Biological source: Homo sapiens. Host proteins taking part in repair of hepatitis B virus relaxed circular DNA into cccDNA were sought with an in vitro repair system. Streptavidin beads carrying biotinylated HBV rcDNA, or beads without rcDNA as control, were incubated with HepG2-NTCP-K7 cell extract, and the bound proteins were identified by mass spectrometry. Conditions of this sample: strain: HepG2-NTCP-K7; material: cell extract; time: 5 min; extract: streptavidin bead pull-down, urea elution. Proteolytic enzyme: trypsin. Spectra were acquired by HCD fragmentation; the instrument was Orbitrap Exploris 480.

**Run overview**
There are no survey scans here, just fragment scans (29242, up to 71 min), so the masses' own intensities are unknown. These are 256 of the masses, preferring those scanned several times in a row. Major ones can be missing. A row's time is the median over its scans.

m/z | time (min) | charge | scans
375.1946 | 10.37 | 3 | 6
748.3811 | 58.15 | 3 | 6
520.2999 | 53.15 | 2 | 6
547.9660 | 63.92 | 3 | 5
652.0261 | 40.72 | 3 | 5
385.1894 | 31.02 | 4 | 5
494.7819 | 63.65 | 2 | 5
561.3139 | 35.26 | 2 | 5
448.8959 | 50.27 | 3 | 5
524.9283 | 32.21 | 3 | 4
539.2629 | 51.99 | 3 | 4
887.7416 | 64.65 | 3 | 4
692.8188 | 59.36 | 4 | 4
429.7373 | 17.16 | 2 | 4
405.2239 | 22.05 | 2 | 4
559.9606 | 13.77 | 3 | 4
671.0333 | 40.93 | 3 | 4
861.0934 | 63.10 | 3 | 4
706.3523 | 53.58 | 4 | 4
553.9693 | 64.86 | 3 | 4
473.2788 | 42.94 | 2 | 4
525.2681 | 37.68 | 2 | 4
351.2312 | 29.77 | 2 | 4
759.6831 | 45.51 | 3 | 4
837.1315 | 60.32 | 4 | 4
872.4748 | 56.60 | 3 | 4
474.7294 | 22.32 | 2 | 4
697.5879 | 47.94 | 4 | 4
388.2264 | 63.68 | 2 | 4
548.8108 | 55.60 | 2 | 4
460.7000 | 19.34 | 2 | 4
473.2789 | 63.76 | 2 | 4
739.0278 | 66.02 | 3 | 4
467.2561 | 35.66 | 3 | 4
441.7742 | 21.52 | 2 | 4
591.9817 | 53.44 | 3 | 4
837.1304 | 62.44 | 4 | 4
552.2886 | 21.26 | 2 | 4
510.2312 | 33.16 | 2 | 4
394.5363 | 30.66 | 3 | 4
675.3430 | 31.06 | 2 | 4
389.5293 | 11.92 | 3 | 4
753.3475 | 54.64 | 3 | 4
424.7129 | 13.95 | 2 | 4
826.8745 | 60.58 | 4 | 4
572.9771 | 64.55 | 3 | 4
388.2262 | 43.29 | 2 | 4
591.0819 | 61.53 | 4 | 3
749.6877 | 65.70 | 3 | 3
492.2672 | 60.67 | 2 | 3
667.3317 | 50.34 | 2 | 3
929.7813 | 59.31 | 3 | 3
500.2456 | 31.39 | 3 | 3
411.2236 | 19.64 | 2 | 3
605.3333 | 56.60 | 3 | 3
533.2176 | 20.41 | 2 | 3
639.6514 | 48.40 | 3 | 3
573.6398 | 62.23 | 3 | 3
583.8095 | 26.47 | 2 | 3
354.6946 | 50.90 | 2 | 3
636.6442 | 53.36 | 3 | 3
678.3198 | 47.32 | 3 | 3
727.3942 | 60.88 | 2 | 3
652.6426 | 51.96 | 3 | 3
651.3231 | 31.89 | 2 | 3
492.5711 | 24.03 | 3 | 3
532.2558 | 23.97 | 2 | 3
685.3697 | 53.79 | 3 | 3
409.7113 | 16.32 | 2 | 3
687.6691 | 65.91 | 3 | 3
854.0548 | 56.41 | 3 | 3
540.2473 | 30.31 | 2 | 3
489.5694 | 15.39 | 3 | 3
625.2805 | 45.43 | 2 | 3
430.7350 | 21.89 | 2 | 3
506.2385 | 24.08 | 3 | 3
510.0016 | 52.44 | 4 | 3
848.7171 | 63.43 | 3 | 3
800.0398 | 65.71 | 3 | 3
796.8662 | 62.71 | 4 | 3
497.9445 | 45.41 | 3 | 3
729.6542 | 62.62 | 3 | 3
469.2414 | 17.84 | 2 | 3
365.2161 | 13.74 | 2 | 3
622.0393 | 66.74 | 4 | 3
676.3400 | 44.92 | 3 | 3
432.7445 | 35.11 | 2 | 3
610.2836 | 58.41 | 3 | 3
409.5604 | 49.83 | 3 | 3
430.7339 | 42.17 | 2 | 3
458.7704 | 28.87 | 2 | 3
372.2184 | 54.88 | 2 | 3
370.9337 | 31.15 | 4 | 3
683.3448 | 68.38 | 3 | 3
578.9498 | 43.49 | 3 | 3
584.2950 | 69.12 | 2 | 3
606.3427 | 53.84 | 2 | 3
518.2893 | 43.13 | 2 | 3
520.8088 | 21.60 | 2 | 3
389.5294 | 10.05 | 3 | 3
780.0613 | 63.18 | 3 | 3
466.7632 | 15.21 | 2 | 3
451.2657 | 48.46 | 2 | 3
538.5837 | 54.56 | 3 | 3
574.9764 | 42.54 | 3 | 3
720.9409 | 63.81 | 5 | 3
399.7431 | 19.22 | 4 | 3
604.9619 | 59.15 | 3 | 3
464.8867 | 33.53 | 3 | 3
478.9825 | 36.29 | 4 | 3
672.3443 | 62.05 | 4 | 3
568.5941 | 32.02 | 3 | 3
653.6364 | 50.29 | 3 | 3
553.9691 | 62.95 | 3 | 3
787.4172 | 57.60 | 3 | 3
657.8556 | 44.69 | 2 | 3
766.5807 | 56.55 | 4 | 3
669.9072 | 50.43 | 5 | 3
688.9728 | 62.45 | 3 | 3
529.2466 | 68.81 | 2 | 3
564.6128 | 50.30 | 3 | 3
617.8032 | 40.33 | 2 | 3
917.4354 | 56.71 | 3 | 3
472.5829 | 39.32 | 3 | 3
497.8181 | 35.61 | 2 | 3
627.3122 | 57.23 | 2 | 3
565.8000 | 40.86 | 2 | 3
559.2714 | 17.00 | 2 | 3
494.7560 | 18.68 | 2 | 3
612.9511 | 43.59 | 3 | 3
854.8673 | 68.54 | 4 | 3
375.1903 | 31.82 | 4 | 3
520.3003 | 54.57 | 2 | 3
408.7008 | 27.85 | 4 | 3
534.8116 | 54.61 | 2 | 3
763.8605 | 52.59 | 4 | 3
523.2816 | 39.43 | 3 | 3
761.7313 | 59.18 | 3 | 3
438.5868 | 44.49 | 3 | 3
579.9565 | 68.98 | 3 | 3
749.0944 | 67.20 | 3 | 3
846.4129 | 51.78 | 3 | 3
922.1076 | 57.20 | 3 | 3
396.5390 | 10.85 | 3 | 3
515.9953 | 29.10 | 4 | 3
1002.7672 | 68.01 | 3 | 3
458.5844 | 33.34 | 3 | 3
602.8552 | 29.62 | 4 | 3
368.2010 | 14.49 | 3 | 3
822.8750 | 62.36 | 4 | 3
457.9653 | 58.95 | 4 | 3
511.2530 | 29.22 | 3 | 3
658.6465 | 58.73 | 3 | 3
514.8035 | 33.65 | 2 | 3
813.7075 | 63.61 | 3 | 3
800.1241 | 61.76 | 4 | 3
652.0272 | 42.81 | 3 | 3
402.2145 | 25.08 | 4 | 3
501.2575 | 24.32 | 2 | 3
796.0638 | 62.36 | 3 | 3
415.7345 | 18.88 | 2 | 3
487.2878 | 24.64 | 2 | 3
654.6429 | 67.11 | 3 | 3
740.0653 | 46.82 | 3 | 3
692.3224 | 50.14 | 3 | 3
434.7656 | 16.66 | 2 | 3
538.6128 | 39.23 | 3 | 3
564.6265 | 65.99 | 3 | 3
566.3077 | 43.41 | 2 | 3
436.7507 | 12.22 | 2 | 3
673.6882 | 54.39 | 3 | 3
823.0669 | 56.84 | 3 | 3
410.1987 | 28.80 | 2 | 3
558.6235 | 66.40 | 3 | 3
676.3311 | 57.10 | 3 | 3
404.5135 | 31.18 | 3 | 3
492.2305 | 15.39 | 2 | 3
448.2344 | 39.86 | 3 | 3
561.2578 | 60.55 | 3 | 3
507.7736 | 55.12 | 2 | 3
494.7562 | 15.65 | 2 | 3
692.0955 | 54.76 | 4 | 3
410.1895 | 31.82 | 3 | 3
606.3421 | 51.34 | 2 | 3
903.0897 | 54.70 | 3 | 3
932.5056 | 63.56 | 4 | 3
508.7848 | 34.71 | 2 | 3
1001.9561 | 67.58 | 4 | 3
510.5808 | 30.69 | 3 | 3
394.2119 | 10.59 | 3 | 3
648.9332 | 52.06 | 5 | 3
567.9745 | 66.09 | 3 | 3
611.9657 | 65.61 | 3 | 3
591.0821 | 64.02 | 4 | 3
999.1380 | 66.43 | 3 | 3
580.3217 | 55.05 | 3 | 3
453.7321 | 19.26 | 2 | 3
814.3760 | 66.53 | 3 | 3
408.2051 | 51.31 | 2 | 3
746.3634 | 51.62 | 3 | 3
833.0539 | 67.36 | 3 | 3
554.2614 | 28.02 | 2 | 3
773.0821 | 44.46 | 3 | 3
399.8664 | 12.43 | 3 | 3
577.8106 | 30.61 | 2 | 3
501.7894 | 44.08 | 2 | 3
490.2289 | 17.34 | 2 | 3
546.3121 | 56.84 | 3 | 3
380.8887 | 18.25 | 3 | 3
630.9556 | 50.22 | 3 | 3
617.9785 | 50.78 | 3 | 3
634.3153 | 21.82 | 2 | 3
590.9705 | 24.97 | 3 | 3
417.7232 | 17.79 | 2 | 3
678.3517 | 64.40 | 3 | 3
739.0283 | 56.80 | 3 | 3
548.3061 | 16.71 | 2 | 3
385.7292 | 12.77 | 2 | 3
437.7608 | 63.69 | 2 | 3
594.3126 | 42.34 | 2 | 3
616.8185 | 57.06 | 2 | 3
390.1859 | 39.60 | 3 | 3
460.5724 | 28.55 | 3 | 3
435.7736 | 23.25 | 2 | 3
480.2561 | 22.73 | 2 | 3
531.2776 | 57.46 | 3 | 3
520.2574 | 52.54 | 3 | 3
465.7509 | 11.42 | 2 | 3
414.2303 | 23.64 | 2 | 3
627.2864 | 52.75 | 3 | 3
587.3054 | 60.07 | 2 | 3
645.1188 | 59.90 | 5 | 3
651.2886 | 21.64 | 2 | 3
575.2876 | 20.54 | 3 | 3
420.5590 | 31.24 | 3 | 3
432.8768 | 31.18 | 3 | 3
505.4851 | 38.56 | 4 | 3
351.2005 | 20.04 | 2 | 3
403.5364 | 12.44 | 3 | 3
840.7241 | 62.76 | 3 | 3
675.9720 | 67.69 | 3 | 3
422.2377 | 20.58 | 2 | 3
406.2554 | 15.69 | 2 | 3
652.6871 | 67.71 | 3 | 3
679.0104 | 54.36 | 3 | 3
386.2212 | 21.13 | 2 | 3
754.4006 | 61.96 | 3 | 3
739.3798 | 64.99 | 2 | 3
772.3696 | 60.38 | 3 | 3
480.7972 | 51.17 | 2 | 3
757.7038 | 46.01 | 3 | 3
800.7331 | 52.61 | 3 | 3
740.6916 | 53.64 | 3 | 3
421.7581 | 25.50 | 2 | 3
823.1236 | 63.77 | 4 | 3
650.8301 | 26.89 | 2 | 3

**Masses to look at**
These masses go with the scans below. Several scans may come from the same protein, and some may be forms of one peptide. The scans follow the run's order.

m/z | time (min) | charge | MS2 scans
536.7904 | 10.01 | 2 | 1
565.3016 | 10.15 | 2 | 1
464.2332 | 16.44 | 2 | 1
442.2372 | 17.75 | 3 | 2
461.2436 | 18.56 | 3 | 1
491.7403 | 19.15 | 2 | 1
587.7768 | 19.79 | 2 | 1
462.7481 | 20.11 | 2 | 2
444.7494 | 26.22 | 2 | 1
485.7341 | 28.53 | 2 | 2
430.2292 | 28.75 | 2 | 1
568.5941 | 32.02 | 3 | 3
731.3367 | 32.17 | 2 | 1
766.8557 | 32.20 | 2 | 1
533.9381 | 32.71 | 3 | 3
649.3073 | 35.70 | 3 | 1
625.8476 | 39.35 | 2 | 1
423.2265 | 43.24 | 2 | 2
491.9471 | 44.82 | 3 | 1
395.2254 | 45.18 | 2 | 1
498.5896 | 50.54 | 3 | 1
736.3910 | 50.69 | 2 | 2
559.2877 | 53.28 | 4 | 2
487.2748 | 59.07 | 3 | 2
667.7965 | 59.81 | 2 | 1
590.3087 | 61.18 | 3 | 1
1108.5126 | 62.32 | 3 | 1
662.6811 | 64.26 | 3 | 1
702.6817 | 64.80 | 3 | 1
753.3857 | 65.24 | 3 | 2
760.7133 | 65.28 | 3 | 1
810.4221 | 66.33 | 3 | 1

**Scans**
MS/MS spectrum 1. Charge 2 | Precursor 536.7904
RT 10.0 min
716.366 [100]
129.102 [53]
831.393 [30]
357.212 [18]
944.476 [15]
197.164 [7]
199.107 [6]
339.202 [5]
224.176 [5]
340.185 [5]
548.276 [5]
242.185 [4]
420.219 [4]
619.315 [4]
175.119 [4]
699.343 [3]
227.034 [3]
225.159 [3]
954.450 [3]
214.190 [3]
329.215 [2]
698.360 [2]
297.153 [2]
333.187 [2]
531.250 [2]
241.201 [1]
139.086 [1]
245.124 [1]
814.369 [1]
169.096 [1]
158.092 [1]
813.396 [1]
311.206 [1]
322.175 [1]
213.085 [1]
Matched peaks: y1 +R at 175.119, y3 +AS at 333.187, y4 +S at 420.219, y5 +Q at 548.276, y6 +A at 619.315, y7 +P at 716.366, y8 +D at 831.393, y9 +L at 944.476, b2 +KL at 242.185, b3 +D at 357.212, y1-17 at 158.092, y2-17 at 245.124, y5-17 at 531.250, y7-18 at 698.360, y7-17 at 699.343, y8-17 at 814.369, b2-18 at 224.176, b2-17 at 225.159, b3-18 at 339.202, b3-17 at 340.185, a2 at 214.190, a3 at 329.215, int. PA at 169.096, int. DP at 213.085, int. PAQ at 297.153
Rank 1: KLDPAQSASR
Estimated confidence: very strong
Protein: Spectrin alpha chain, non-erythrocytic 1 (SPTAN1, Q13813)

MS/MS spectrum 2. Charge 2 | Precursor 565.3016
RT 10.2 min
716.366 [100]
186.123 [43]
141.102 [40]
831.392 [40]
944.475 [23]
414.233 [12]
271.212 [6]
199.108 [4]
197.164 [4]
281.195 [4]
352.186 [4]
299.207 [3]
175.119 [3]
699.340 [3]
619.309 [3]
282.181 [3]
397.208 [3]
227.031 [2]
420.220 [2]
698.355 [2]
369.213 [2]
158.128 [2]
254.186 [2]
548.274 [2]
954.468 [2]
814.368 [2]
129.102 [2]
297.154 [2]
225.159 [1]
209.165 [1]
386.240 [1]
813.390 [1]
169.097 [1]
Against scan 1, the neutral mass is about 57.02 Da heavier. Shared peaks include scan 1's y1, y4, y5, y6, y7, y8 and y9. Moved by the same mass: scan 1's b2 to 299.207, b3 to 414.233.
Matched peaks: y1 +R at 175.119, y4 +SAS at 420.220, y5 +Q at 548.274, y6 +A at 619.309, y7 +P at 716.366, y8 +D at 831.392, y9 +L at 944.475, b1 +[Carbamidomethyl]-K at 186.123, b2 +L at 299.207, b3 +D at 414.233, y7-18 at 698.355, y7-17 at 699.340, y8-18 at 813.390, y8-17 at 814.368, b2-18 at 281.195, b2-17 at 282.181, b3-17 at 397.208, a1 at 158.128, a2 at 271.212, a3 at 386.240, int. PA-28 at 141.102, int. PA at 169.097, int. PAQ at 297.154
Rank 1: [Carbamidomethyl]-KLDPAQSASR
Estimated confidence: moderate
Competing matches: K[Carbamidomethyl]LDPAQSASR (very weak)
These differ only in where the modification sits.
Protein: Spectrin alpha chain, non-erythrocytic 1 (SPTAN1, Q13813)

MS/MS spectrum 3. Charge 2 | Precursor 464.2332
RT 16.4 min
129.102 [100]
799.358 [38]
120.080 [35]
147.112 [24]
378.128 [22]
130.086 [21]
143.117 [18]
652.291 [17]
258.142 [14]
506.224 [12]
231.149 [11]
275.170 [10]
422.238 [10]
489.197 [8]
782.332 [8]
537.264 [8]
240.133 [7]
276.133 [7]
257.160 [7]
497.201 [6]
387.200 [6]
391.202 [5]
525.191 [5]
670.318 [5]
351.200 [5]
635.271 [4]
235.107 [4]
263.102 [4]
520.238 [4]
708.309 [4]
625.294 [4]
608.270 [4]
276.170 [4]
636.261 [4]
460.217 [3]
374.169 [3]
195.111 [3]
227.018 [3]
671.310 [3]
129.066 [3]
Matched peaks: y1 +K at 147.112, y2 +Q at 275.170, y3 +F at 422.238, y4 +D at 537.264, y5 +D at 652.291, y6 +F at 799.358, b2 +KF at 276.170, b4 +DD at 506.224, y1-18 at 129.102, y1-17 at 130.086, y2-18 at 257.160, y2-17 at 258.142, y4-17 at 520.238, y6-17 at 782.332, b3-17 at 374.169, b4-17 at 489.197, b5-17 at 636.261, int. FD-28 at 235.107, int. FD at 263.102, int. FQ at 276.133, int. FDD at 378.128, Imm-F at 120.080
Rank 1: KFDDFQK
Estimated confidence: very strong
Protein: Spectrin alpha chain, non-erythrocytic 1 (SPTAN1, Q13813)

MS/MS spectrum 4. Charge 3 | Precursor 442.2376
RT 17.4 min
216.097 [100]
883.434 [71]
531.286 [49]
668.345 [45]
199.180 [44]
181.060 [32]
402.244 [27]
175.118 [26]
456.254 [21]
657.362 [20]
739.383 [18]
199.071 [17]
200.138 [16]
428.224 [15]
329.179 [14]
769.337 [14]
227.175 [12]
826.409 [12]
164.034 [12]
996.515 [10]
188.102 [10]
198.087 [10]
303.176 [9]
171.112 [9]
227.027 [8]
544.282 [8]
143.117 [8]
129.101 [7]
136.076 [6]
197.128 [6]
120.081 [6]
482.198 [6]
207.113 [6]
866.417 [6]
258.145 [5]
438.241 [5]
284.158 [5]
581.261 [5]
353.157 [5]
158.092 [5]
Matched peaks: y1 +R at 175.118, y2 +Q at 303.176, y3 +V at 402.244, y4 +E at 531.286, y5 +H at 668.345, y6 +A at 739.383, y7 +S at 826.409, y8 +G at 883.434, y9 +L at 996.515, b2 +SQ at 216.097, b3 +L at 329.179, y1-17 at 158.092, b2-18 at 198.087, b2-17 at 199.071, a2 at 188.102, int. LG-28 at 143.117, int. LG at 171.112, int. LL-28 at 199.180, int. LL at 227.175, int. LGS at 258.145, int. GSAH at 353.157
Rank 1: SQLLGSAHEVQR
Estimated confidence: very strong
Protein: Spectrin alpha chain, non-erythrocytic 1 (SPTAN1, Q13813)

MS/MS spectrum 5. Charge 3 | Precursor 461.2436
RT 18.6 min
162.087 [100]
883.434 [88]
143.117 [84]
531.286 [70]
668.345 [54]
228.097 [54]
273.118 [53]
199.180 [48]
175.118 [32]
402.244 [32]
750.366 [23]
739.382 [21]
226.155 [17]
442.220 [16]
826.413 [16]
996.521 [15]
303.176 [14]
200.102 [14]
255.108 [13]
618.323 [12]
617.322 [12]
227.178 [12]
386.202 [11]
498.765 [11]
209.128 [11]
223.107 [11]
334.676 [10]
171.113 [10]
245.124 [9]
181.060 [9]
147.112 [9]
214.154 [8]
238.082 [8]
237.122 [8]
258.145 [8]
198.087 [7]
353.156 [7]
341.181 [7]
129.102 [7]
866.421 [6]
Compared with scan 4, the neutral mass is about 57.02 Da heavier. Shared peaks include that scan's y2, y3, y4, y5, y6, y7, y8 and y9. Moved by the same mass: scan 4's b2 to 273.118, b3 to 386.202.
Matched peaks: y1 +R at 175.118, y2 +Q at 303.176, y3 +V at 402.244, y4 +E at 531.286, y5 +H at 668.345, y5(2+) at 334.676, y6 +A at 739.382, y7 +S at 826.413, y8 +G at 883.434, y8(2+) at 442.220, y9 +L at 996.521, y9(2+) at 498.765, b2 +[Carbamidomethyl]-SQ at 273.118, b3 +L at 386.202, b2-18 at 255.108, a2 at 245.124, int. LG-28 at 143.117, int. LG at 171.113, int. LGS at 258.145, int. GSAH at 353.156
Rank 1: [Carbamidomethyl]-SQLLGSAHEVQR
Estimated confidence: moderate
Protein: Spectrin alpha chain, non-erythrocytic 1 (SPTAN1, Q13813), if the peptide is right

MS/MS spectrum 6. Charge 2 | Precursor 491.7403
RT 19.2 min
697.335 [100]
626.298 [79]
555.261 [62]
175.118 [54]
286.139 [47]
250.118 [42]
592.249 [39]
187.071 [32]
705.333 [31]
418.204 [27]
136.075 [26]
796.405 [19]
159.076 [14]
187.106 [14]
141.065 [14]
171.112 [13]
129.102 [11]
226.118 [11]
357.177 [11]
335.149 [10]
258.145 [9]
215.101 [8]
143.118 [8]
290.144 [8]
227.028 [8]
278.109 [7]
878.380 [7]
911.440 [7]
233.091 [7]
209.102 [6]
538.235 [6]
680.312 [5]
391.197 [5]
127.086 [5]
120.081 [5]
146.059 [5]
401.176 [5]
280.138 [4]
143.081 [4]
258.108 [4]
Matched peaks: y1 +R at 175.118, y2 +D at 290.144, y3 +Q at 418.204, y4 +H at 555.261, y5 +A at 626.298, y6 +A at 697.335, y7 +V at 796.405, y8 +D at 911.440, b2 +AD at 187.071, b3 +V at 286.139, b4 +A at 357.177, y3-17 at 401.176, y4-17 at 538.235, y6-17 at 680.312, a2 at 159.076, a3 at 258.145, int. AA at 143.081, int. VA-28 at 143.118, int. VA at 171.112, int. DV-28 at 187.106, int. AH at 209.102, int. DV at 215.101, int. AAH at 280.138
Rank 1: ADVAAHQDR
Estimated confidence: very strong
Protein: Spectrin alpha chain, non-erythrocytic 1 (SPTAN1, Q13813)

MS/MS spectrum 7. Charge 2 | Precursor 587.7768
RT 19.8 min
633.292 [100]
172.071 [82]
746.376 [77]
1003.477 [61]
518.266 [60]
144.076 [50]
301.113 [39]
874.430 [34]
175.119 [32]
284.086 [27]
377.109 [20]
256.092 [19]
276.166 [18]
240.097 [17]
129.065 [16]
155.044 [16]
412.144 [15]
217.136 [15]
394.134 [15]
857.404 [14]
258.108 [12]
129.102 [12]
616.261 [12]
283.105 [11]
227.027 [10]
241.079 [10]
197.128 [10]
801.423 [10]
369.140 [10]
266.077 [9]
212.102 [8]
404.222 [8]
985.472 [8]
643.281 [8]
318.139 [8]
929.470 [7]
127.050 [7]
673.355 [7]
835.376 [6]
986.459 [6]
Matched peaks: y1 +R at 175.119, y2 +T at 276.166, y3 +Q at 404.222, y4 +N at 518.266, y5 +D at 633.292, y6 +I at 746.376, y7 +Q at 874.430, y8 +E at 1003.477, b1 +[Carbamyl]-Q at 172.071, b2 +E at 301.113, y5-17 at 616.261, y7-17 at 857.404, y8-18 at 985.472, y8-17 at 986.459, b2-18 at 283.105, b2-17 at 284.086, b3-17 at 412.144, a1 at 144.076, int. EQ-18 at 240.097, int. EQ at 258.108
Rank 1: [Carbamyl]-QEQIDNQTR
Estimated confidence: weak
Protein: Spectrin alpha chain, non-erythrocytic 1 (SPTAN1, Q13813), if the peptide is right

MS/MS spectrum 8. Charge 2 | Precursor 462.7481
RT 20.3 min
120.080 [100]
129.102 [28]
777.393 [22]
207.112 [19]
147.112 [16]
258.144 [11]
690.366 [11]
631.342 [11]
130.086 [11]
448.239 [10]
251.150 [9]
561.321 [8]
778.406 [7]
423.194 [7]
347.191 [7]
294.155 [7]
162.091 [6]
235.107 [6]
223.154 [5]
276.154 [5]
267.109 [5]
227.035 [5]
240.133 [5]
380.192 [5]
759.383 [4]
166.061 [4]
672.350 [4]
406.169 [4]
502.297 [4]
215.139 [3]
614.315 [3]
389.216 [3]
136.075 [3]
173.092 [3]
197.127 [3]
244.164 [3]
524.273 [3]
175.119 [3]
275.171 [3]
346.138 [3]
Matched peaks: y1 +K at 147.112, y2 +Q at 275.171, y3 +N at 389.216, y4 +L at 502.297, y5 +E at 631.342, b2 +[Carbamyl]-LH at 294.155, b3 +E at 423.194, y1-17 at 130.086, y2-17 at 258.144, y5-17 at 614.315, a1 at 129.102, int. HEL at 380.192
Rank 1: [Carbamyl]-LHELNQK
Estimated confidence: strong
Protein: Spectrin alpha chain, non-erythrocytic 1 (SPTAN1, Q13813)

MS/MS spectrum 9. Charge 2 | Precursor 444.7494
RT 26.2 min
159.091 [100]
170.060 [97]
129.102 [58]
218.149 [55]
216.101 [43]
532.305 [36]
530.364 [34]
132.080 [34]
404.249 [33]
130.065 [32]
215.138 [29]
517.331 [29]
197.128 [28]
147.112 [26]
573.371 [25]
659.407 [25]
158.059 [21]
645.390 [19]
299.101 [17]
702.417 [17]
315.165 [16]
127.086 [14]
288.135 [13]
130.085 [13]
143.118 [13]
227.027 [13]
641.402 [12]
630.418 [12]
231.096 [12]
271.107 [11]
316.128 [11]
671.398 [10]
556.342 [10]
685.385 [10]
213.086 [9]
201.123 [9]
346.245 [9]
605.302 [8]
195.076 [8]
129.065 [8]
Matched peaks: y1 +K at 147.112, y2 +A at 218.149, y5 +ALK[Carbamyl] at 573.371, y6 +E at 702.417, b2 +WE at 316.128, y1-18 at 129.102, y1-17 at 130.085, y2-17 at 201.123, y5-17 at 556.342, y6-17 at 685.385, a2 at 288.135, Imm-W at 159.091
Rank 1: WEALK[Carbamyl]AK
Estimated confidence: very weak
Protein: Spectrin alpha chain, non-erythrocytic 1 (SPTAN1, Q13813), if the peptide is right

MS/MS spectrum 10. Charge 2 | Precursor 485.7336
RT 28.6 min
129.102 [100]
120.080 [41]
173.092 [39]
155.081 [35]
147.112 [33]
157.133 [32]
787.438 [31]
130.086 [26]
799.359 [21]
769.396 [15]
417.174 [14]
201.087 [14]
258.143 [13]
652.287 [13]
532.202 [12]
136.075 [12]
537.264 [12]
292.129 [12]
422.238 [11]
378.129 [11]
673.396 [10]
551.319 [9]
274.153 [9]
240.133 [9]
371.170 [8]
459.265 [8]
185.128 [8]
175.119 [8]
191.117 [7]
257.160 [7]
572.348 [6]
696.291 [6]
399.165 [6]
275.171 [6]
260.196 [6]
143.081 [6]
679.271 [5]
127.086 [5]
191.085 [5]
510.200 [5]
Compared with scan 3, this peptide measures about 43.00 Da heavier. Shared peaks include scan 3's y1, y2, y3, y4, y5 and y6.
Matched peaks: y1 +K at 147.112, y2 +Q at 275.171, y3 +F at 422.238, y4 +D at 537.264, y5 +D at 652.287, y6 +F at 799.359, b5 at 696.291, y1-18 at 129.102, y1-17 at 130.086, y2-18 at 257.160, y2-17 at 258.143, b3-17 at 417.174, b4-17 at 532.202, b5-17 at 679.271, int. FDD at 378.129, Imm-F at 120.080
Rank 1: [Carbamyl]-KFDDFQK
Estimated confidence: strong
Protein: Spectrin alpha chain, non-erythrocytic 1 (SPTAN1, Q13813)

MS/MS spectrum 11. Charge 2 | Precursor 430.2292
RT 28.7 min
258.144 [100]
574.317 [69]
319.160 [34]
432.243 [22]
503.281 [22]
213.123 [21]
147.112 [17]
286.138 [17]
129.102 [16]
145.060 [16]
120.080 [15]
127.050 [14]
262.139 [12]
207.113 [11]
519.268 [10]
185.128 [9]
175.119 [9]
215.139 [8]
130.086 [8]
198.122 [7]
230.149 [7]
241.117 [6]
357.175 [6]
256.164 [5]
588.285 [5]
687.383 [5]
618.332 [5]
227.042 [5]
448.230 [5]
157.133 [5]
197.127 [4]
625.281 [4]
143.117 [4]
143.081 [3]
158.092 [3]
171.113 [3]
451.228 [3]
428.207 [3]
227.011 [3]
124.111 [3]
Matched peaks: y1 +K at 147.112, y2 +D at 262.139, y3 +G at 319.160, y4 +L at 432.243, y5 +A at 503.281, y6 +A at 574.317, b2 +[Carbamidomethyl]-DL at 286.138, b3 +A at 357.175, b4 +A at 428.207, y1-18 at 129.102, y1-17 at 130.086, a1 at 145.060, a2 at 258.144, int. AA at 143.081, int. LG-28 at 143.117, int. LA-28 at 157.133, int. LG at 171.113, int. LA at 185.128, int. LAA at 256.164
Rank 1: [Carbamidomethyl]-DLAALGDK
Estimated confidence: moderate
Protein: Spectrin alpha chain, non-erythrocytic 1 (SPTAN1, Q13813), if the peptide is right

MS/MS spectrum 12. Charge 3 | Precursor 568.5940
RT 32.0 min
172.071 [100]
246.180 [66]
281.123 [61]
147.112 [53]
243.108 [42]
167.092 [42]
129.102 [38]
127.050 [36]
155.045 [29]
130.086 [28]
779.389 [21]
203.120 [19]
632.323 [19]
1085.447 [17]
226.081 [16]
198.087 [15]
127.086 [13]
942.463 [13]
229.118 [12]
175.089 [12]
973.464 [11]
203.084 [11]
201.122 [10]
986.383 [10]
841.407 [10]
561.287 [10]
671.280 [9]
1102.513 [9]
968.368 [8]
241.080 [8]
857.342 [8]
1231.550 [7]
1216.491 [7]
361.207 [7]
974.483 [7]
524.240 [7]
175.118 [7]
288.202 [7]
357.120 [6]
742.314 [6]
Matched peaks: y1 +K at 147.112, y2 +V at 246.180, y3 +D at 361.207, y5 +AE at 561.287, y6 +A at 632.323, y7 +F at 779.389, y9 +GH at 973.464, y10 +E at 1102.513, y11 +E at 1231.550, b2 +GN at 172.071, b3 +A at 243.108, y1-18 at 129.102, y1-17 at 130.086, b2-17 at 155.045, b3-17 at 226.081, b4-17 at 357.120, int. AM-28 at 175.089, int. VE-28 at 201.122, int. AM at 203.084, int. VE at 229.118
Rank 1: GNAMVEEGHFAAEDVK
Estimated confidence: very strong
Protein: Spectrin alpha chain, non-erythrocytic 1 (SPTAN1, Q13813)

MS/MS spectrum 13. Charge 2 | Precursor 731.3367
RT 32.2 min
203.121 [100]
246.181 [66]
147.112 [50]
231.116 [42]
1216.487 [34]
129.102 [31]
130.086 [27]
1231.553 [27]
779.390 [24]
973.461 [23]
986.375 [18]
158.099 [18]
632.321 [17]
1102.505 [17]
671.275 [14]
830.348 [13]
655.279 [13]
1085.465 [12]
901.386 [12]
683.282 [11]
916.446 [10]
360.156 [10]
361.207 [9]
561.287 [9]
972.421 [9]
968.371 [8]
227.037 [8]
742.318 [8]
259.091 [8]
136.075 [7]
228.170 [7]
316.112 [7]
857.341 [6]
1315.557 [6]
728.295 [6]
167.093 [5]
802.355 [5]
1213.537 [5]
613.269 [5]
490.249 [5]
Relative to scan 12, the neutral mass is about 242.10 Da lighter. The peaks in common include scan 12's y2, y3, y5, y6, y7, y9, y10 and y11.
Matched peaks: y1 +K at 147.112, y2 +V at 246.181, y3 +D at 361.207, y4 +E at 490.249, y5 +A at 561.287, y6 +A at 632.321, y7 +F at 779.390, y8 +H at 916.446, y9 +G at 973.461, y10 +E at 1102.505, y11 +E at 1231.553, b2 +MV at 231.116, b3 +E at 360.156, b6 +EGH at 683.282, b7 +F at 830.348, b8 +A at 901.386, b9 +A at 972.421, b11 +ED at 1216.487, b12 +V at 1315.557, y1-18 at 129.102, y1-17 at 130.086, y2-18 at 228.170, y11-18 at 1213.537, a2 at 203.121, a7 at 802.355, int. EE at 259.091, int. EEG at 316.112
Rank 1: MVEEGHFAAEDVK
Estimated confidence: very strong
Protein: Spectrin alpha chain, non-erythrocytic 1 (SPTAN1, Q13813)

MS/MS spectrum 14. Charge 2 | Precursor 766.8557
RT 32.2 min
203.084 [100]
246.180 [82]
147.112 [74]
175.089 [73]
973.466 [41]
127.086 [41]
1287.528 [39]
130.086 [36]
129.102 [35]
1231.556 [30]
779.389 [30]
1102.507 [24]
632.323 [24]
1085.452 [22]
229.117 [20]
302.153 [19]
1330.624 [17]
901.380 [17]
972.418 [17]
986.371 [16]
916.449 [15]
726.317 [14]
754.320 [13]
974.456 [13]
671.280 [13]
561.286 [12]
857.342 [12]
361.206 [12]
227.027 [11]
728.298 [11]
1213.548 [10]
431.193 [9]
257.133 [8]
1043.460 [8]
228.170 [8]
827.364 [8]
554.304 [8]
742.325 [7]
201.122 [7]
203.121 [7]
Against scan 13, this peptide measures about 71.04 Da heavier. Recurring here: scan 13's y3, y5, y6, y7, y8, y9, y10 and y11. Moved by the same mass: scan 13's b2 to 302.153 (b3 here), b3 to 431.193 (b4 here), b6 to 754.320 (b7 here), b7 to 901.380 (b8 here), b8 to 972.418 (b9 here).
Matched peaks: y1 +K at 147.112, y2 +V at 246.180, y3 +D at 361.206, y5 +AE at 561.286, y6 +A at 632.323, y7 +F at 779.389, y8 +H at 916.449, y9 +G at 973.466, y10 +E at 1102.507, y11 +E at 1231.556, y12 +V at 1330.624, b2 +AM at 203.084, b3 +V at 302.153, b4 +E at 431.193, b7 +EGH at 754.320, b8 +F at 901.380, b9 +A at 972.418, b10 +A at 1043.460, b12 +ED at 1287.528, y1-18 at 129.102, y1-17 at 130.086, y2-18 at 228.170, y11-18 at 1213.548, a2 at 175.089, a7 at 726.317, int. VE-28 at 201.122, int. VE at 229.117
Rank 1: AMVEEGHFAAEDVK
Estimated confidence: very strong
Protein: Spectrin alpha chain, non-erythrocytic 1 (SPTAN1, Q13813)

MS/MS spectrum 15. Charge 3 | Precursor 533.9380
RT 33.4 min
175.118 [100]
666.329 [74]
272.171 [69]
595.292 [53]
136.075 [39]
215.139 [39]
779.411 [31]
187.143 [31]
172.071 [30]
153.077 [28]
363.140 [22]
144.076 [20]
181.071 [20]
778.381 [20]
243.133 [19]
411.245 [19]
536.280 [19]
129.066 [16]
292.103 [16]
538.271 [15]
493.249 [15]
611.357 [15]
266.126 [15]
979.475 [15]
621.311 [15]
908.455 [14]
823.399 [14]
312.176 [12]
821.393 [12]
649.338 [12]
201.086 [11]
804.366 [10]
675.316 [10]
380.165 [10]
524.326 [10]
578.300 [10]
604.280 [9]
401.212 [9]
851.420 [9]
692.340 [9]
Matched peaks: y1 +R at 175.118, y2 +P at 272.171, y3 +E at 401.212, y4 +H at 538.271, y5 +G at 595.292, y6 +A at 666.329, y7 +I at 779.411, y8 +E at 908.455, b1 +[Carbamyl]-H at 181.071, b3 +QA at 380.165, b4 +L at 493.249, b5 +Q at 621.311, b6 +A at 692.340, b7 +E at 821.393, b2-17 at 292.103, b3-17 at 363.140, b5-17 at 604.280, b6-17 at 675.316, b7-17 at 804.366, a1 at 153.077, int. AG at 129.066, int. AE at 201.086, int. EI-28 at 215.139, int. EI at 243.133, int. AGH at 266.126
Rank 1: [Carbamyl]-HQALQAEIAGHEPR
Estimated confidence: strong
Protein: Spectrin alpha chain, non-erythrocytic 1 (SPTAN1, Q13813)

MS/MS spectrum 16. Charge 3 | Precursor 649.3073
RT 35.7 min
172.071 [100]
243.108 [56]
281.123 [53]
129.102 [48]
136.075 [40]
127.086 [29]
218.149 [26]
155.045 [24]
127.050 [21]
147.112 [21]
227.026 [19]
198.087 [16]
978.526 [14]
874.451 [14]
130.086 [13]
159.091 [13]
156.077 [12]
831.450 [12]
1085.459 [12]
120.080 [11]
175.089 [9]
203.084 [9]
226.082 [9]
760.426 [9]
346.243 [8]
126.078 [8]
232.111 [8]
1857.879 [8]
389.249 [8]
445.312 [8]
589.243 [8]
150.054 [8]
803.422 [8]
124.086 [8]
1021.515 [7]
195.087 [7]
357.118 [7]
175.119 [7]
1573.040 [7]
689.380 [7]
Matched peaks: -
Rank 1: unknown

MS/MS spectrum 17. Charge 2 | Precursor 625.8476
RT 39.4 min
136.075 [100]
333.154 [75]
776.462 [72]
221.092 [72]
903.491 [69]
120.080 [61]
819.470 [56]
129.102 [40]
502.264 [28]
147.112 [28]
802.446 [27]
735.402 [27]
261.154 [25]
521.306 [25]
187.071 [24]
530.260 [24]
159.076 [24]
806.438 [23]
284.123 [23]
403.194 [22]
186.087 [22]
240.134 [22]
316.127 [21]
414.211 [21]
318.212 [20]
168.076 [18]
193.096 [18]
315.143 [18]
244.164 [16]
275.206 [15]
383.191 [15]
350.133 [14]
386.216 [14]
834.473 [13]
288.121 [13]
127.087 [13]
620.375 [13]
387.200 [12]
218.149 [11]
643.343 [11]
Matched peaks: y1 +K at 147.112, y2 +K[Carbamyl] at 318.212, y7 at 819.470, b2 +QG at 186.087, b3 +F at 333.154, y1-18 at 129.102, y7-17 at 802.446, b2-18 at 168.076, b3-18 at 315.143, b3-17 at 316.127, b4-18 at 414.211, int. PAA at 240.134, int. PAAY at 403.194, int. PAAYV at 502.264, Imm-F at 120.080, Imm-Y at 136.075
Rank 1: QGFVPAAYVK[Carbamyl]K
Estimated confidence: strong
Protein: Spectrin alpha chain, non-erythrocytic 1 (SPTAN1, Q13813)

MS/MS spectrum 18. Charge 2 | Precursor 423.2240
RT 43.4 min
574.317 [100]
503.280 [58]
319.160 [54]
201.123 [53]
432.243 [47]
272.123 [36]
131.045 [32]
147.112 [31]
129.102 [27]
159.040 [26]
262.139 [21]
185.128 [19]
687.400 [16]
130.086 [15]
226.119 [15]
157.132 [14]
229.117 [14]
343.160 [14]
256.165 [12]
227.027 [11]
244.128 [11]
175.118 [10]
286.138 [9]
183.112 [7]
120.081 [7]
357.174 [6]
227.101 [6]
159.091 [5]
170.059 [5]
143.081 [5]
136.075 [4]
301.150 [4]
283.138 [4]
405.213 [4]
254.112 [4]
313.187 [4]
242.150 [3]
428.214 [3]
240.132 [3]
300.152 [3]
Matched peaks: y1 +K at 147.112, y2 +D at 262.139, y3 +G at 319.160, y4 +L at 432.243, y5 +A at 503.280, y6 +A at 574.317, y7 +L at 687.400, b1 +[Carbamyl]-D at 159.040, b2 +L at 272.123, b3 +A at 343.160, y1-18 at 129.102, y1-17 at 130.086, y3-18 at 301.150, b2-18 at 254.112, a1 at 131.045, a2 at 244.128, int. AA at 143.081, int. LA-28 at 157.132, int. LA at 185.128, int. ALG at 242.150, int. LAA at 256.165, int. LGD at 286.138, int. AALG at 313.187, int. ALGD at 357.174
Rank 1: [Carbamyl]-DLAALGDK
Estimated confidence: strong
Protein: Spectrin alpha chain, non-erythrocytic 1 (SPTAN1, Q13813)

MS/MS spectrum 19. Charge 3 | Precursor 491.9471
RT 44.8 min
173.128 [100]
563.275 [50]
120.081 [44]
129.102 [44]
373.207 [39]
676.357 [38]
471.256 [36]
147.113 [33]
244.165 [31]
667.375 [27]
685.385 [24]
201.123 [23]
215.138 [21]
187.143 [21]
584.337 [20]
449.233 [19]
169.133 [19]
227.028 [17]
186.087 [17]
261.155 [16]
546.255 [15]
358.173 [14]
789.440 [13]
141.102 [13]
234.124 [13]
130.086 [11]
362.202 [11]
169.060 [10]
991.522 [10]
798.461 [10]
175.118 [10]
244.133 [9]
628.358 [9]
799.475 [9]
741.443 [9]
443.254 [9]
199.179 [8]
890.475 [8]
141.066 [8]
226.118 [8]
Matched peaks: y1 +K at 147.113, y2 +N at 261.155, y3 +T at 362.202, y4 +S at 449.233, y5 +N at 563.275, y6 +L at 676.357, y7 +L at 789.440, b3 +[Carbamidomethyl]-KGD at 358.173, b4 +I at 471.256, b5 +L at 584.337, b6 +T at 685.385, b7 +L at 798.461, y1-18 at 129.102, y1-17 at 130.086, y5-17 at 546.255, b2-17 at 226.118, b6-18 at 667.375, int. LT-28 at 187.143, int. LT at 215.138
Rank 1: [Carbamidomethyl]-KGDILTLLNSTNK
Estimated confidence: moderate
Protein: Spectrin alpha chain, non-erythrocytic 1 (SPTAN1, Q13813), if the peptide is right

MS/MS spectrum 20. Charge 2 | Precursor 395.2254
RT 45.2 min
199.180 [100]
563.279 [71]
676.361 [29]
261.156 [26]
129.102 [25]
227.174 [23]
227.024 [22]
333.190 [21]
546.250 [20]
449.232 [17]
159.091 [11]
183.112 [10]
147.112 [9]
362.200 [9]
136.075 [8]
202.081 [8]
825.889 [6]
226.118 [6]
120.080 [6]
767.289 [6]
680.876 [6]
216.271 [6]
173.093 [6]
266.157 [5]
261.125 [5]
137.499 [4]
Matched peaks: y1 +K at 147.112, y2 +N at 261.156, y3 +T at 362.200, y4 +S at 449.232, y5 +N at 563.279, y6 +L at 676.361, b2 +LL at 227.174, y1-18 at 129.102, y5-17 at 546.250, a2 at 199.180, int. NS at 202.081
Rank 1: LLNSTNK
Estimated confidence: very strong
Protein: Spectrin alpha chain, non-erythrocytic 1 (SPTAN1, Q13813)

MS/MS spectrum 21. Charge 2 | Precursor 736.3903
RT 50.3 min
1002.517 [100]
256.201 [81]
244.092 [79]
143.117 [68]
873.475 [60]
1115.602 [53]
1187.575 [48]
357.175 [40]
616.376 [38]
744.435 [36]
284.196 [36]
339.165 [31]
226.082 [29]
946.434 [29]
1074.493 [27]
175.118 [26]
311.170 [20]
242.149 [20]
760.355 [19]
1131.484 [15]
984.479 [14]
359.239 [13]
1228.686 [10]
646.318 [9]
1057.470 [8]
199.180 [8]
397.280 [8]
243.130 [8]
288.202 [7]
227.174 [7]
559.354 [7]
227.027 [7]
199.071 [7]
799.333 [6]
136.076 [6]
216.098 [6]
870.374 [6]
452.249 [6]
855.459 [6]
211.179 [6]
Matched peaks: y1 +R at 175.118, y2 +L at 288.202, y3 +A at 359.239, y5 +SI at 559.354, y6 +G at 616.376, y7 +Q at 744.435, y8 +E at 873.475, y9 +E at 1002.517, y10 +L at 1115.602, y11 +L at 1228.686, b2 +EN at 244.092, b3 +L at 357.175, y8-18 at 855.459, b2-18 at 226.082, b3-18 at 339.165, b4-18 at 452.249, a2 at 216.098, int. LL-28 at 199.180, int. LL at 227.174
Rank 1: ENLLEEQGSIALR
Estimated confidence: very strong
Protein: Spectrin alpha chain, non-erythrocytic 1 (SPTAN1, Q13813)

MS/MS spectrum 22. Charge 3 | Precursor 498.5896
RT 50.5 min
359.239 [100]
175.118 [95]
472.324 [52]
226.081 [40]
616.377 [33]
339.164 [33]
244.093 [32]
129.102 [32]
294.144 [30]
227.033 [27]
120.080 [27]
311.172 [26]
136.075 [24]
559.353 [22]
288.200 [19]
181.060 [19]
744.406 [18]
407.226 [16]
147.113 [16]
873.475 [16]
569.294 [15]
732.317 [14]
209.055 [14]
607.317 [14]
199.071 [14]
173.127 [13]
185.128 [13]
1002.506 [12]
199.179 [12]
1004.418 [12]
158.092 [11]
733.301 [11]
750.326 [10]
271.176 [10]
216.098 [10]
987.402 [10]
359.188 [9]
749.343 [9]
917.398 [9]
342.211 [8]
Relative to scan 21, the neutral mass is about 21.98 Da heavier. Recurring here: scan 21's b2, y1, y2, y3, y5, y6 and y8.
Matched peaks: y1 +R at 175.118, y2 +L at 288.200, y3 +A at 359.239, y4 +I at 472.324, y5 +S at 559.353, y6 +G at 616.377, y8 +EQ at 873.475, y10(2+) +LE[Cation:Na] at 569.294, b2 +EN at 244.093, b6 at 750.326, y1-17 at 158.092, y2-17 at 271.176, y3-17 at 342.211, b2-18 at 226.081, b3-18 at 339.164, b6-18 at 732.317, b6-17 at 733.301, b8-18 at 917.398, b9-18 at 1004.418, a2 at 216.098, int. IA at 185.128
Rank 1: ENLLEEQGSIALR with a sodium ion in place of a proton (+21.982 Da); the site is not settled
Estimated confidence: strong
Protein: Spectrin alpha chain, non-erythrocytic 1 (SPTAN1, Q13813)

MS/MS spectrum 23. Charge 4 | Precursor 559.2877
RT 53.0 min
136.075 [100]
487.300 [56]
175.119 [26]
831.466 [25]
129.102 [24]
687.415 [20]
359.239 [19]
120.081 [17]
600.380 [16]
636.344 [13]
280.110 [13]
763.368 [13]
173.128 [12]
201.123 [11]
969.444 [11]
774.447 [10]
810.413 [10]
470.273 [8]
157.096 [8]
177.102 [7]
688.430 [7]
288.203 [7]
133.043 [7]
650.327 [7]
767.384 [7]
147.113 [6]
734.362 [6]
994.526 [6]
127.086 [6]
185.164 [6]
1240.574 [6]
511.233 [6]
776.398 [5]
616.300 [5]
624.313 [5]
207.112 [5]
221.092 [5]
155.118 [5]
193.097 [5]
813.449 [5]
Matched peaks: y1 +R at 175.119, y2 +L at 288.203, y3 +A at 359.239, y4 +Q at 487.300, y5 +I at 600.380, y6 +S at 687.415, y7 +S at 774.447, y8 +G at 831.466, y9 +Y at 994.526, b5 at 636.344, b6 +M at 767.384, b8 +SD at 969.444, y4-17 at 470.273, y8-18 at 813.449, int. LS-28 at 173.128, int. YG-28 at 193.097, int. LS at 201.123, int. YG at 221.092, Imm-Y at 136.075
Rank 1: KH[Carbamidomethyl]EALMSDLSAYGSSIQALR
Estimated confidence: weak
Competing matches: [Carbamidomethyl]-KHEALMSDLSAYGSSIQALR (very weak); KHE[Carbamidomethyl]ALMSDLSAYGSSIQALR (very weak)
These differ only in where the modification sits.
Protein: Spectrin alpha chain, non-erythrocytic 1 (SPTAN1, Q13813), if the peptide is right

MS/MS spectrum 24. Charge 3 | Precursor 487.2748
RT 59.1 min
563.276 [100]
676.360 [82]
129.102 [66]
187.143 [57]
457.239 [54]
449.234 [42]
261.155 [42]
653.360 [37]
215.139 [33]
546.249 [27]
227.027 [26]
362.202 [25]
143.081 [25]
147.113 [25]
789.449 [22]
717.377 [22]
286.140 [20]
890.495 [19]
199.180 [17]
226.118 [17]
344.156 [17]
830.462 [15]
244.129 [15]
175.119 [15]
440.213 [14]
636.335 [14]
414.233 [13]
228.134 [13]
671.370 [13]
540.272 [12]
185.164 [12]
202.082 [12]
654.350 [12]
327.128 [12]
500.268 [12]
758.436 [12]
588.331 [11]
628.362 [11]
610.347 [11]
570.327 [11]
Against scan 20, this peptide measures about 670.37 Da heavier. Shared peaks include scan 20's y1, y2, y3, y4, y5 and y6.
Matched peaks: y1 +K at 147.113, y2 +N at 261.155, y3 +T at 362.202, y4 +S at 449.234, y5 +N at 563.276, y6 +L at 676.360, y7 +L at 789.449, y8 +T at 890.495, b3 +[Carbamyl]-KGD at 344.156, b4 +I at 457.239, b5 +L at 570.327, b6 +T at 671.370, y1-18 at 129.102, y2-17 at 244.129, y5-17 at 546.249, b3-17 at 327.128, b4-17 at 440.213, b6-18 at 653.360, b6-17 at 654.350, int. LT-28 at 187.143, int. NS at 202.082, int. LT at 215.139, int. LN at 228.134, int. GDI at 286.140
Rank 1: [Carbamyl]-KGDILTLLNSTNK
Estimated confidence: strong
Protein: Spectrin alpha chain, non-erythrocytic 1 (SPTAN1, Q13813)

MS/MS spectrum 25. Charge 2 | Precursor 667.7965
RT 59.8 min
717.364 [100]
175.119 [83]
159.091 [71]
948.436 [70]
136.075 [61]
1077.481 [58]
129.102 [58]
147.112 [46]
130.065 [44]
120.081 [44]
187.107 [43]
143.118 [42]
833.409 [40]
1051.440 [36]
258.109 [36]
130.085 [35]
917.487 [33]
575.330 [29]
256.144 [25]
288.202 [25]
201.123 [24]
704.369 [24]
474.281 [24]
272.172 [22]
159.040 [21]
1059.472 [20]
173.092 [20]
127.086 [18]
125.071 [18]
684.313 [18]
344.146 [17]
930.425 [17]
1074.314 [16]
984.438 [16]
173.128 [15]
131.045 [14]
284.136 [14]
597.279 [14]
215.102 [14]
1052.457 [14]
Matched peaks: y1 +R at 175.119, y2 +I at 288.202, y3 +W at 474.281, y4 +T at 575.330, y5 +E at 704.369, y6 +E at 833.409, y7 +D at 948.436, y8 +E at 1077.481, b1 +[Carbamyl]-D at 159.040, b2 +V at 258.109, y7-18 at 930.425, y8-18 at 1059.472, a1 at 131.045, int. VED at 344.146, Imm-W at 159.091
Rank 1: [Carbamyl]-DVEDEETWIR
Estimated confidence: strong
Protein: Spectrin alpha chain, non-erythrocytic 1 (SPTAN1, Q13813)

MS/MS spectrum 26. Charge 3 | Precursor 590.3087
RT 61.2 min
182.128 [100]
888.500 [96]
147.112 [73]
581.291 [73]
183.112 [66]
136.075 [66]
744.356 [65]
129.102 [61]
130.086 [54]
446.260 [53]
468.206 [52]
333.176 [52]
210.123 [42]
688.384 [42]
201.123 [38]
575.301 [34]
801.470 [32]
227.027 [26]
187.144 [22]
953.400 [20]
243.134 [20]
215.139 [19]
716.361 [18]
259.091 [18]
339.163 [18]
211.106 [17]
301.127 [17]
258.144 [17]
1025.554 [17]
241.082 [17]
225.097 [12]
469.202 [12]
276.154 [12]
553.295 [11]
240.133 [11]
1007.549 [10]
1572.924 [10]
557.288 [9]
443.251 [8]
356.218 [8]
Matched peaks: y1 +K at 147.112, y2 +E at 276.154, y3 +G at 333.176, y4 +L at 446.260, y5 +E at 575.301, y6 +L at 688.384, y7 +L at 801.470, y8 +S at 888.500, y9 +H at 1025.554, b3 +QVE[Dehydrated] at 339.163, b4 +E at 468.206, b5 +L at 581.291, b6 +Y at 744.356, y1-18 at 129.102, y1-17 at 130.086, y2-18 at 258.144, y5-18 at 557.288, y9-18 at 1007.549, b2-18 at 210.123, b2-17 at 211.106, a5 at 553.295, a6 at 716.361, int. SL-18 at 183.112, int. SL at 201.123, int. EL-28 at 215.139, int. HS at 225.097, int. E[Dehydrated]E at 241.082, int. EL at 243.134, int. YH at 301.127, int. LLE at 356.218, int. SLLE at 443.251, Imm-Y at 136.075
Rank 1: QVE[Dehydrated]ELYHSLLELGEK
Estimated confidence: weak
Competing matches: QVEE[Dehydrated]LYHSLLELGEK (weak)
These differ only in where the modification sits.
Protein: Spectrin alpha chain, non-erythrocytic 1 (SPTAN1, Q13813), if the peptide is right

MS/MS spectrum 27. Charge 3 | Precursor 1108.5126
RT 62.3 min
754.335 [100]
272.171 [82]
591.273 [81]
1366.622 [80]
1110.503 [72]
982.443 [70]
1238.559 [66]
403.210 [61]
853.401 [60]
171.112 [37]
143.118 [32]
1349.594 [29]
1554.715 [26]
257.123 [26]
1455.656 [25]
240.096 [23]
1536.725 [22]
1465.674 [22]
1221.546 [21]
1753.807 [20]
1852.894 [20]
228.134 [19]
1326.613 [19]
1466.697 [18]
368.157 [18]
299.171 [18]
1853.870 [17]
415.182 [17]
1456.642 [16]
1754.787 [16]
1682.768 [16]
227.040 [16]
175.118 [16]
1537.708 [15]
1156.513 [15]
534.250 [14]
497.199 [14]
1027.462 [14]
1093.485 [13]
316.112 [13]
Matched peaks: y1 +R at 175.118, y2 +P at 272.171, y3 +M at 403.210, y4 +M at 534.250, y5 +G at 591.273, y6 +Y at 754.335, y7 +V at 853.401, y8 +E at 982.443, y9 +Q at 1110.503, y10 +Q at 1238.559, y11 +Q at 1366.622, y12 +V at 1465.674, y13 +A at 1536.725, b2 +VA at 171.112, b4 +ED at 415.182, y9-17 at 1093.485, y10-17 at 1221.546, y11-17 at 1349.594, b11-18 at 1156.513, a2 at 143.118, int. VQ at 228.134, int. QQ at 257.123, int. VQA at 299.171, int. E[Carbamidomethyl]E at 316.112
Rank 1: VAEDLESEGLMAE[Carbamidomethyl]EVQAVQQQEVYGMMPR
Estimated confidence: very weak
Competing matches: VAEDLESEGLMAEE[Carbamidomethyl]VQAVQQQEVYGMMPR (very weak); VAEDLE[Carbamidomethyl]SEGLMAEEVQAVQQQEVYGMMPR (very weak); VAEDLESE[Carbamidomethyl]GLMAEEVQAVQQQEVYGMMPR (very weak)
These differ only in where the modification sits.
Protein: Spectrin alpha chain, non-erythrocytic 1 (SPTAN1, Q13813), if the peptide is right

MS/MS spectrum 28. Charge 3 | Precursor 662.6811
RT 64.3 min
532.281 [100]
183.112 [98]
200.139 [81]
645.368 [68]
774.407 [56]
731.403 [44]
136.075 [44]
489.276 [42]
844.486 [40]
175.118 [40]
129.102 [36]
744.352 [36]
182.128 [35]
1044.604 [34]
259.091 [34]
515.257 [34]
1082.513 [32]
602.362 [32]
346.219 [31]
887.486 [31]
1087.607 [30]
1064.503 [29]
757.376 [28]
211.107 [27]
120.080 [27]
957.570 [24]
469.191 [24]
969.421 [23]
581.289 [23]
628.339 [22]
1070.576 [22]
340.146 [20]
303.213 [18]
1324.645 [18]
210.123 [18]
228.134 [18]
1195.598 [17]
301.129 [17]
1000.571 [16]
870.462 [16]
Matched peaks: y1 +R at 175.118, y2 +K[Carbamyl] at 346.219, y4 +GE at 532.281, y5 +L at 645.368, y6 +E at 774.407, y7 +L at 887.486, y8 +L at 1000.571, y9 +S at 1087.607, b2 +QV at 228.134, y4-17 at 515.257, y5-17 at 628.339, y6-17 at 757.376, y7-17 at 870.462, y9-17 at 1070.576, b2-18 at 210.123, b2-17 at 211.107, b3-17 at 340.146, b4-17 at 469.191, b5-18 at 581.289, b6-18 at 744.352, b8-17 at 969.421, b9-17 at 1082.513, b10-17 at 1195.598, b11-17 at 1324.645, a2 at 200.139, int. EE at 259.091, int. YH at 301.129, Imm-Y at 136.075
Rank 1: QVEELYHSLLELGEK[Carbamyl]R
Estimated confidence: strong
Protein: Spectrin alpha chain, non-erythrocytic 1 (SPTAN1, Q13813)

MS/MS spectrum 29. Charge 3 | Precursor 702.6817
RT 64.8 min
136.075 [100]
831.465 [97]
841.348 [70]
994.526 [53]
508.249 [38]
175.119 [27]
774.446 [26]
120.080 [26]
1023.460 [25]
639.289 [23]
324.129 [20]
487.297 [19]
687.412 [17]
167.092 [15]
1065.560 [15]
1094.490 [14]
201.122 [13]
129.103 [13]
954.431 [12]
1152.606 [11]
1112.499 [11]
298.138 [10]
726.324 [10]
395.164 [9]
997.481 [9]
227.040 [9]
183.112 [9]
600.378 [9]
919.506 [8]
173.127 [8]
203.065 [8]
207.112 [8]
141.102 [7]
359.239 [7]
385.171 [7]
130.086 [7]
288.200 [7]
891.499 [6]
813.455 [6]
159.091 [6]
Matched peaks: y1 +R at 175.119, y2 +L at 288.200, y3 +A at 359.239, y4 +Q at 487.297, y5 +I at 600.378, y6 +S at 687.412, y7 +S at 774.446, y8 +G at 831.465, y9 +Y at 994.526, y10 +A at 1065.560, y11 +S at 1152.606, b2 +[Carbamidomethyl]-HE at 324.129, b3 +A at 395.164, b4 +L at 508.249, b5 +M at 639.289, b6 +S at 726.324, b7 +D at 841.348, b8 +L at 954.431, b10 +SA at 1112.499, y8-18 at 813.455, b9-18 at 1023.460, b10-18 at 1094.490, a1 at 167.092, int. LS-28 at 173.127, int. LS-18 at 183.112, int. LS at 201.122, int. SD at 203.065, Imm-Y at 136.075
Rank 1: [Carbamidomethyl]-HEALMSDLSAYGSSIQALR
Estimated confidence: weak
Competing matches: H[Carbamidomethyl]EALMSDLSAYGSSIQALR (very weak)
These differ only in where the modification sits.
Protein: Spectrin alpha chain, non-erythrocytic 1 (SPTAN1, Q13813), if the peptide is right

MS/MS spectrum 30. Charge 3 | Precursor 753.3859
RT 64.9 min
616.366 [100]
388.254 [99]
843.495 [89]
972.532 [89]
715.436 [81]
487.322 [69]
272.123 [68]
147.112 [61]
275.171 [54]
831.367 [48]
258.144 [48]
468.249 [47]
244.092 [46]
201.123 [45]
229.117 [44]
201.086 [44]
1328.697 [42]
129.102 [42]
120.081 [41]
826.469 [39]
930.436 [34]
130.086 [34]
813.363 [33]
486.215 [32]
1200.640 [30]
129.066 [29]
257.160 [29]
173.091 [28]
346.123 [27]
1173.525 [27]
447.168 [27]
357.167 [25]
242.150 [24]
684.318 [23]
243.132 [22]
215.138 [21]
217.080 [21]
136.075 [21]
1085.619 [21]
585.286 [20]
Matched peaks: y1 +K at 147.112, y2 +Q at 275.171, y3 +L at 388.254, y4 +V at 487.322, y5 +E at 616.366, y6 +V at 715.436, y7 +Q at 843.495, y8 +E at 972.532, y9 +L at 1085.619, y10 +D at 1200.640, y12 +GA at 1328.697, b2 +EA at 201.086, b3 +A at 272.123, b8 at 831.367, b9 +V at 930.436, b12 +GAD at 1173.525, y1-18 at 129.102, y1-17 at 130.086, y2-18 at 257.160, y2-17 at 258.144, y7-17 at 826.469, b7-18 at 684.318, b8-18 at 813.363, a2 at 173.091, int. GA at 129.066, int. EV-28 at 201.123, int. LT at 215.138, int. SE at 217.080, int. EV at 229.117, int. LQ at 242.150, int. LE at 243.132, int. GAD at 244.092, int. SEE at 346.123, int. TSEE at 447.168, int. DLEQ at 486.215
Rank 1: EAALTSEEVGADLEQVEVLQK
Estimated confidence: very strong
Protein: Spectrin alpha chain, non-erythrocytic 1 (SPTAN1, Q13813)

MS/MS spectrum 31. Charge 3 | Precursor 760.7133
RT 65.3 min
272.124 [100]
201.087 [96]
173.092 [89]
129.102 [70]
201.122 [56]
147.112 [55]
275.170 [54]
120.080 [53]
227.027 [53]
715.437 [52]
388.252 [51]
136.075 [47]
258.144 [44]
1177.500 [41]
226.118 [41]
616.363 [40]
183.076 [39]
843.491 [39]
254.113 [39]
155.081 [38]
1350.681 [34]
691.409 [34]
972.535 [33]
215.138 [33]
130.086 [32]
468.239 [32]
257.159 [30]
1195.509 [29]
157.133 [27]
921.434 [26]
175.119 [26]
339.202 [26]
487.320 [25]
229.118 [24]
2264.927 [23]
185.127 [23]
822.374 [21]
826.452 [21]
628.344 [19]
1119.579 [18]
Against scan 30, the neutral mass is about 21.98 Da heavier. The peaks in common include that scan's y1, y2, y3, y4, y5, y6, y7 and y8. Moved by the same mass: scan 30's b12 to 1195.509, y12 to 1350.681.
Matched peaks: y1 +K at 147.112, y2 +Q at 275.170, y3 +L at 388.252, y4 +V at 487.320, y5 +E at 616.363, y6 +V at 715.437, y7 +Q at 843.491, y8 +E at 972.535, y12 at 1350.681, b2 +EA at 201.087, b3 +A at 272.124, b12 at 1195.509, y1-18 at 129.102, y1-17 at 130.086, y2-18 at 257.159, y2-17 at 258.144, b2-18 at 183.076, b3-18 at 254.113, b5-18 at 468.239, b12-18 at 1177.500, a2 at 173.092, int. AL-28 at 157.133, int. AL at 185.127, int. EV-28 at 201.122, int. LT at 215.138, int. EV at 229.118
Rank 1: EAALTSEEVGADLEQVEVLQK + a sodium ion in place of a proton (+21.982 Da) (site open)
Estimated confidence: strong
Protein: Spectrin alpha chain, non-erythrocytic 1 (SPTAN1, Q13813)

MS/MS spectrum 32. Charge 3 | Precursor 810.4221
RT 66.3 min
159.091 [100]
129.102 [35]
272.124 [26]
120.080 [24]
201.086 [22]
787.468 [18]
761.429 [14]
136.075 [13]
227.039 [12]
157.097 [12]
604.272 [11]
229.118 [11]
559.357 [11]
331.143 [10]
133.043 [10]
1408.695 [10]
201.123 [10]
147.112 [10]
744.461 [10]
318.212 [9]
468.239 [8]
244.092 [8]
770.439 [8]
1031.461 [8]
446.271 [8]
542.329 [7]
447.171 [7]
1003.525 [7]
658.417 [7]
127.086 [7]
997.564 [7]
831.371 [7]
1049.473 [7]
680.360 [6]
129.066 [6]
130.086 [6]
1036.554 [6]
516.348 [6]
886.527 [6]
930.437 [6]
Against scan 30, the neutral mass is about 171.11 Da heavier. Shared peaks include that scan's b2, b3, b8, b9 and y1. Moved by the same mass: scan 30's y2 to 446.271 (y3 here), y3 to 559.357 (y4 here), y4 to 658.417 (y5 here), y5 to 787.468 (y6 here), y6 to 886.527 (y7 here).
Matched peaks: y1 +K at 147.112, y2 +K[Carbamyl] at 318.212, y3 +Q at 446.271, y4 +L at 559.357, y5 +V at 658.417, y6 +E at 787.468, y7 +V at 886.527, b2 +EA at 201.086, b3 +A at 272.124, b8 at 831.371, b9 +V at 930.437, y1-18 at 129.102, y1-17 at 130.086, y4-17 at 542.329, y6-17 at 770.439, y8-17 at 997.564, b5-18 at 468.239, int. GAD at 244.092, int. TSEE at 447.171
Rank 1: EAALTSEEVGADLEQVEVLQK[Carbamyl]K
Estimated confidence: strong
Protein: Spectrin alpha chain, non-erythrocytic 1 (SPTAN1, Q13813)

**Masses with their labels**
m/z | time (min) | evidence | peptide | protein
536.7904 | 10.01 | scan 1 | KLDPAQSASR | SPTAN1
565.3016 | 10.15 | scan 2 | [Carbamidomethyl]-KLDPAQSASR (site uncertain) | SPTAN1
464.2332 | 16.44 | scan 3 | KFDDFQK | SPTAN1
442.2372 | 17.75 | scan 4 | SQLLGSAHEVQR | SPTAN1
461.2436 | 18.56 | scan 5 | [Carbamidomethyl]-SQLLGSAHEVQR (uncertain) | SPTAN1, if the peptide is right
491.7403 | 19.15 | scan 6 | ADVAAHQDR | SPTAN1
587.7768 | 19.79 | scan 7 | [Carbamyl]-QEQIDNQTR (uncertain) | SPTAN1, if the peptide is right
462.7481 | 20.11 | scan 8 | [Carbamyl]-LHELNQK | SPTAN1
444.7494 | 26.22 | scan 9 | WEALK[Carbamyl]AK (only a guess) | SPTAN1, if the peptide is right
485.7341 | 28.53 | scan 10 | [Carbamyl]-KFDDFQK | SPTAN1
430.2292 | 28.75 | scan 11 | [Carbamidomethyl]-DLAALGDK (uncertain) | SPTAN1, if the peptide is right
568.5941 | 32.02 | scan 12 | GNAMVEEGHFAAEDVK | SPTAN1
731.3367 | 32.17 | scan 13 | MVEEGHFAAEDVK | SPTAN1
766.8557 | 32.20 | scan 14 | AMVEEGHFAAEDVK | SPTAN1
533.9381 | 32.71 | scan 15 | [Carbamyl]-HQALQAEIAGHEPR | SPTAN1
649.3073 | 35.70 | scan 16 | unknown | -
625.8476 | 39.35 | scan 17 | QGFVPAAYVK[Carbamyl]K | SPTAN1
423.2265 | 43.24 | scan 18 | [Carbamyl]-DLAALGDK | SPTAN1
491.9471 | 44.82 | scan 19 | [Carbamidomethyl]-KGDILTLLNSTNK (uncertain) | SPTAN1, if the peptide is right
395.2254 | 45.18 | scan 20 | LLNSTNK | SPTAN1
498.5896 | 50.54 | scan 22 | ENLLEEQGSIALR with a sodium ion in place of a proton (+21.982 Da); the site is not settled | SPTAN1
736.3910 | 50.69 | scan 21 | ENLLEEQGSIALR | SPTAN1
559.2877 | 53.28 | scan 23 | KH[Carbamidomethyl]EALMSDLSAYGSSIQALR (only a guess) | SPTAN1, if the peptide is right
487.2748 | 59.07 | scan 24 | [Carbamyl]-KGDILTLLNSTNK | SPTAN1
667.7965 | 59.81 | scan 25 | [Carbamyl]-DVEDEETWIR | SPTAN1
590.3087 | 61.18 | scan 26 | QVE[Dehydrated]ELYHSLLELGEK (only a guess) | SPTAN1, if the peptide is right
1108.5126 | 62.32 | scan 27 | VAEDLESEGLMAE[Carbamidomethyl]EVQAVQQQEVYGMMPR (only a guess) | SPTAN1, if the peptide is right
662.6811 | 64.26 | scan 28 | QVEELYHSLLELGEK[Carbamyl]R | SPTAN1
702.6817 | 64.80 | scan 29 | [Carbamidomethyl]-HEALMSDLSAYGSSIQALR (only a guess) | SPTAN1, if the peptide is right
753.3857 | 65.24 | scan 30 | EAALTSEEVGADLEQVEVLQK | SPTAN1
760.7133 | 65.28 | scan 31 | EAALTSEEVGADLEQVEVLQK, carrying a sodium ion in place of a proton (+21.982 Da) at an undetermined site | SPTAN1
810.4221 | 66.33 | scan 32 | EAALTSEEVGADLEQVEVLQK[Carbamyl]K | SPTAN1

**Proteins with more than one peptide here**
- Scans 1, 2, 3, 4, 6, 8, 10, 12, 13, 14, 15, 17, 18, 20, 21, 22, 24, 25, 28, 30, 31 and 32: 18 peptides of Spectrin alpha chain, non-erythrocytic 1 (SPTAN1, Q13813). These scans cover residues 725-733, 792-801, 826-839, 847-862, 865-871, 990-1002, 1013-1045, 1068-1083, 1111-1138, 1226-1237 and 1281-1288 of its 2472 residues. Scans 5, 7, 9, 11, 19, 23, 26, 27 and 29 may belong here too.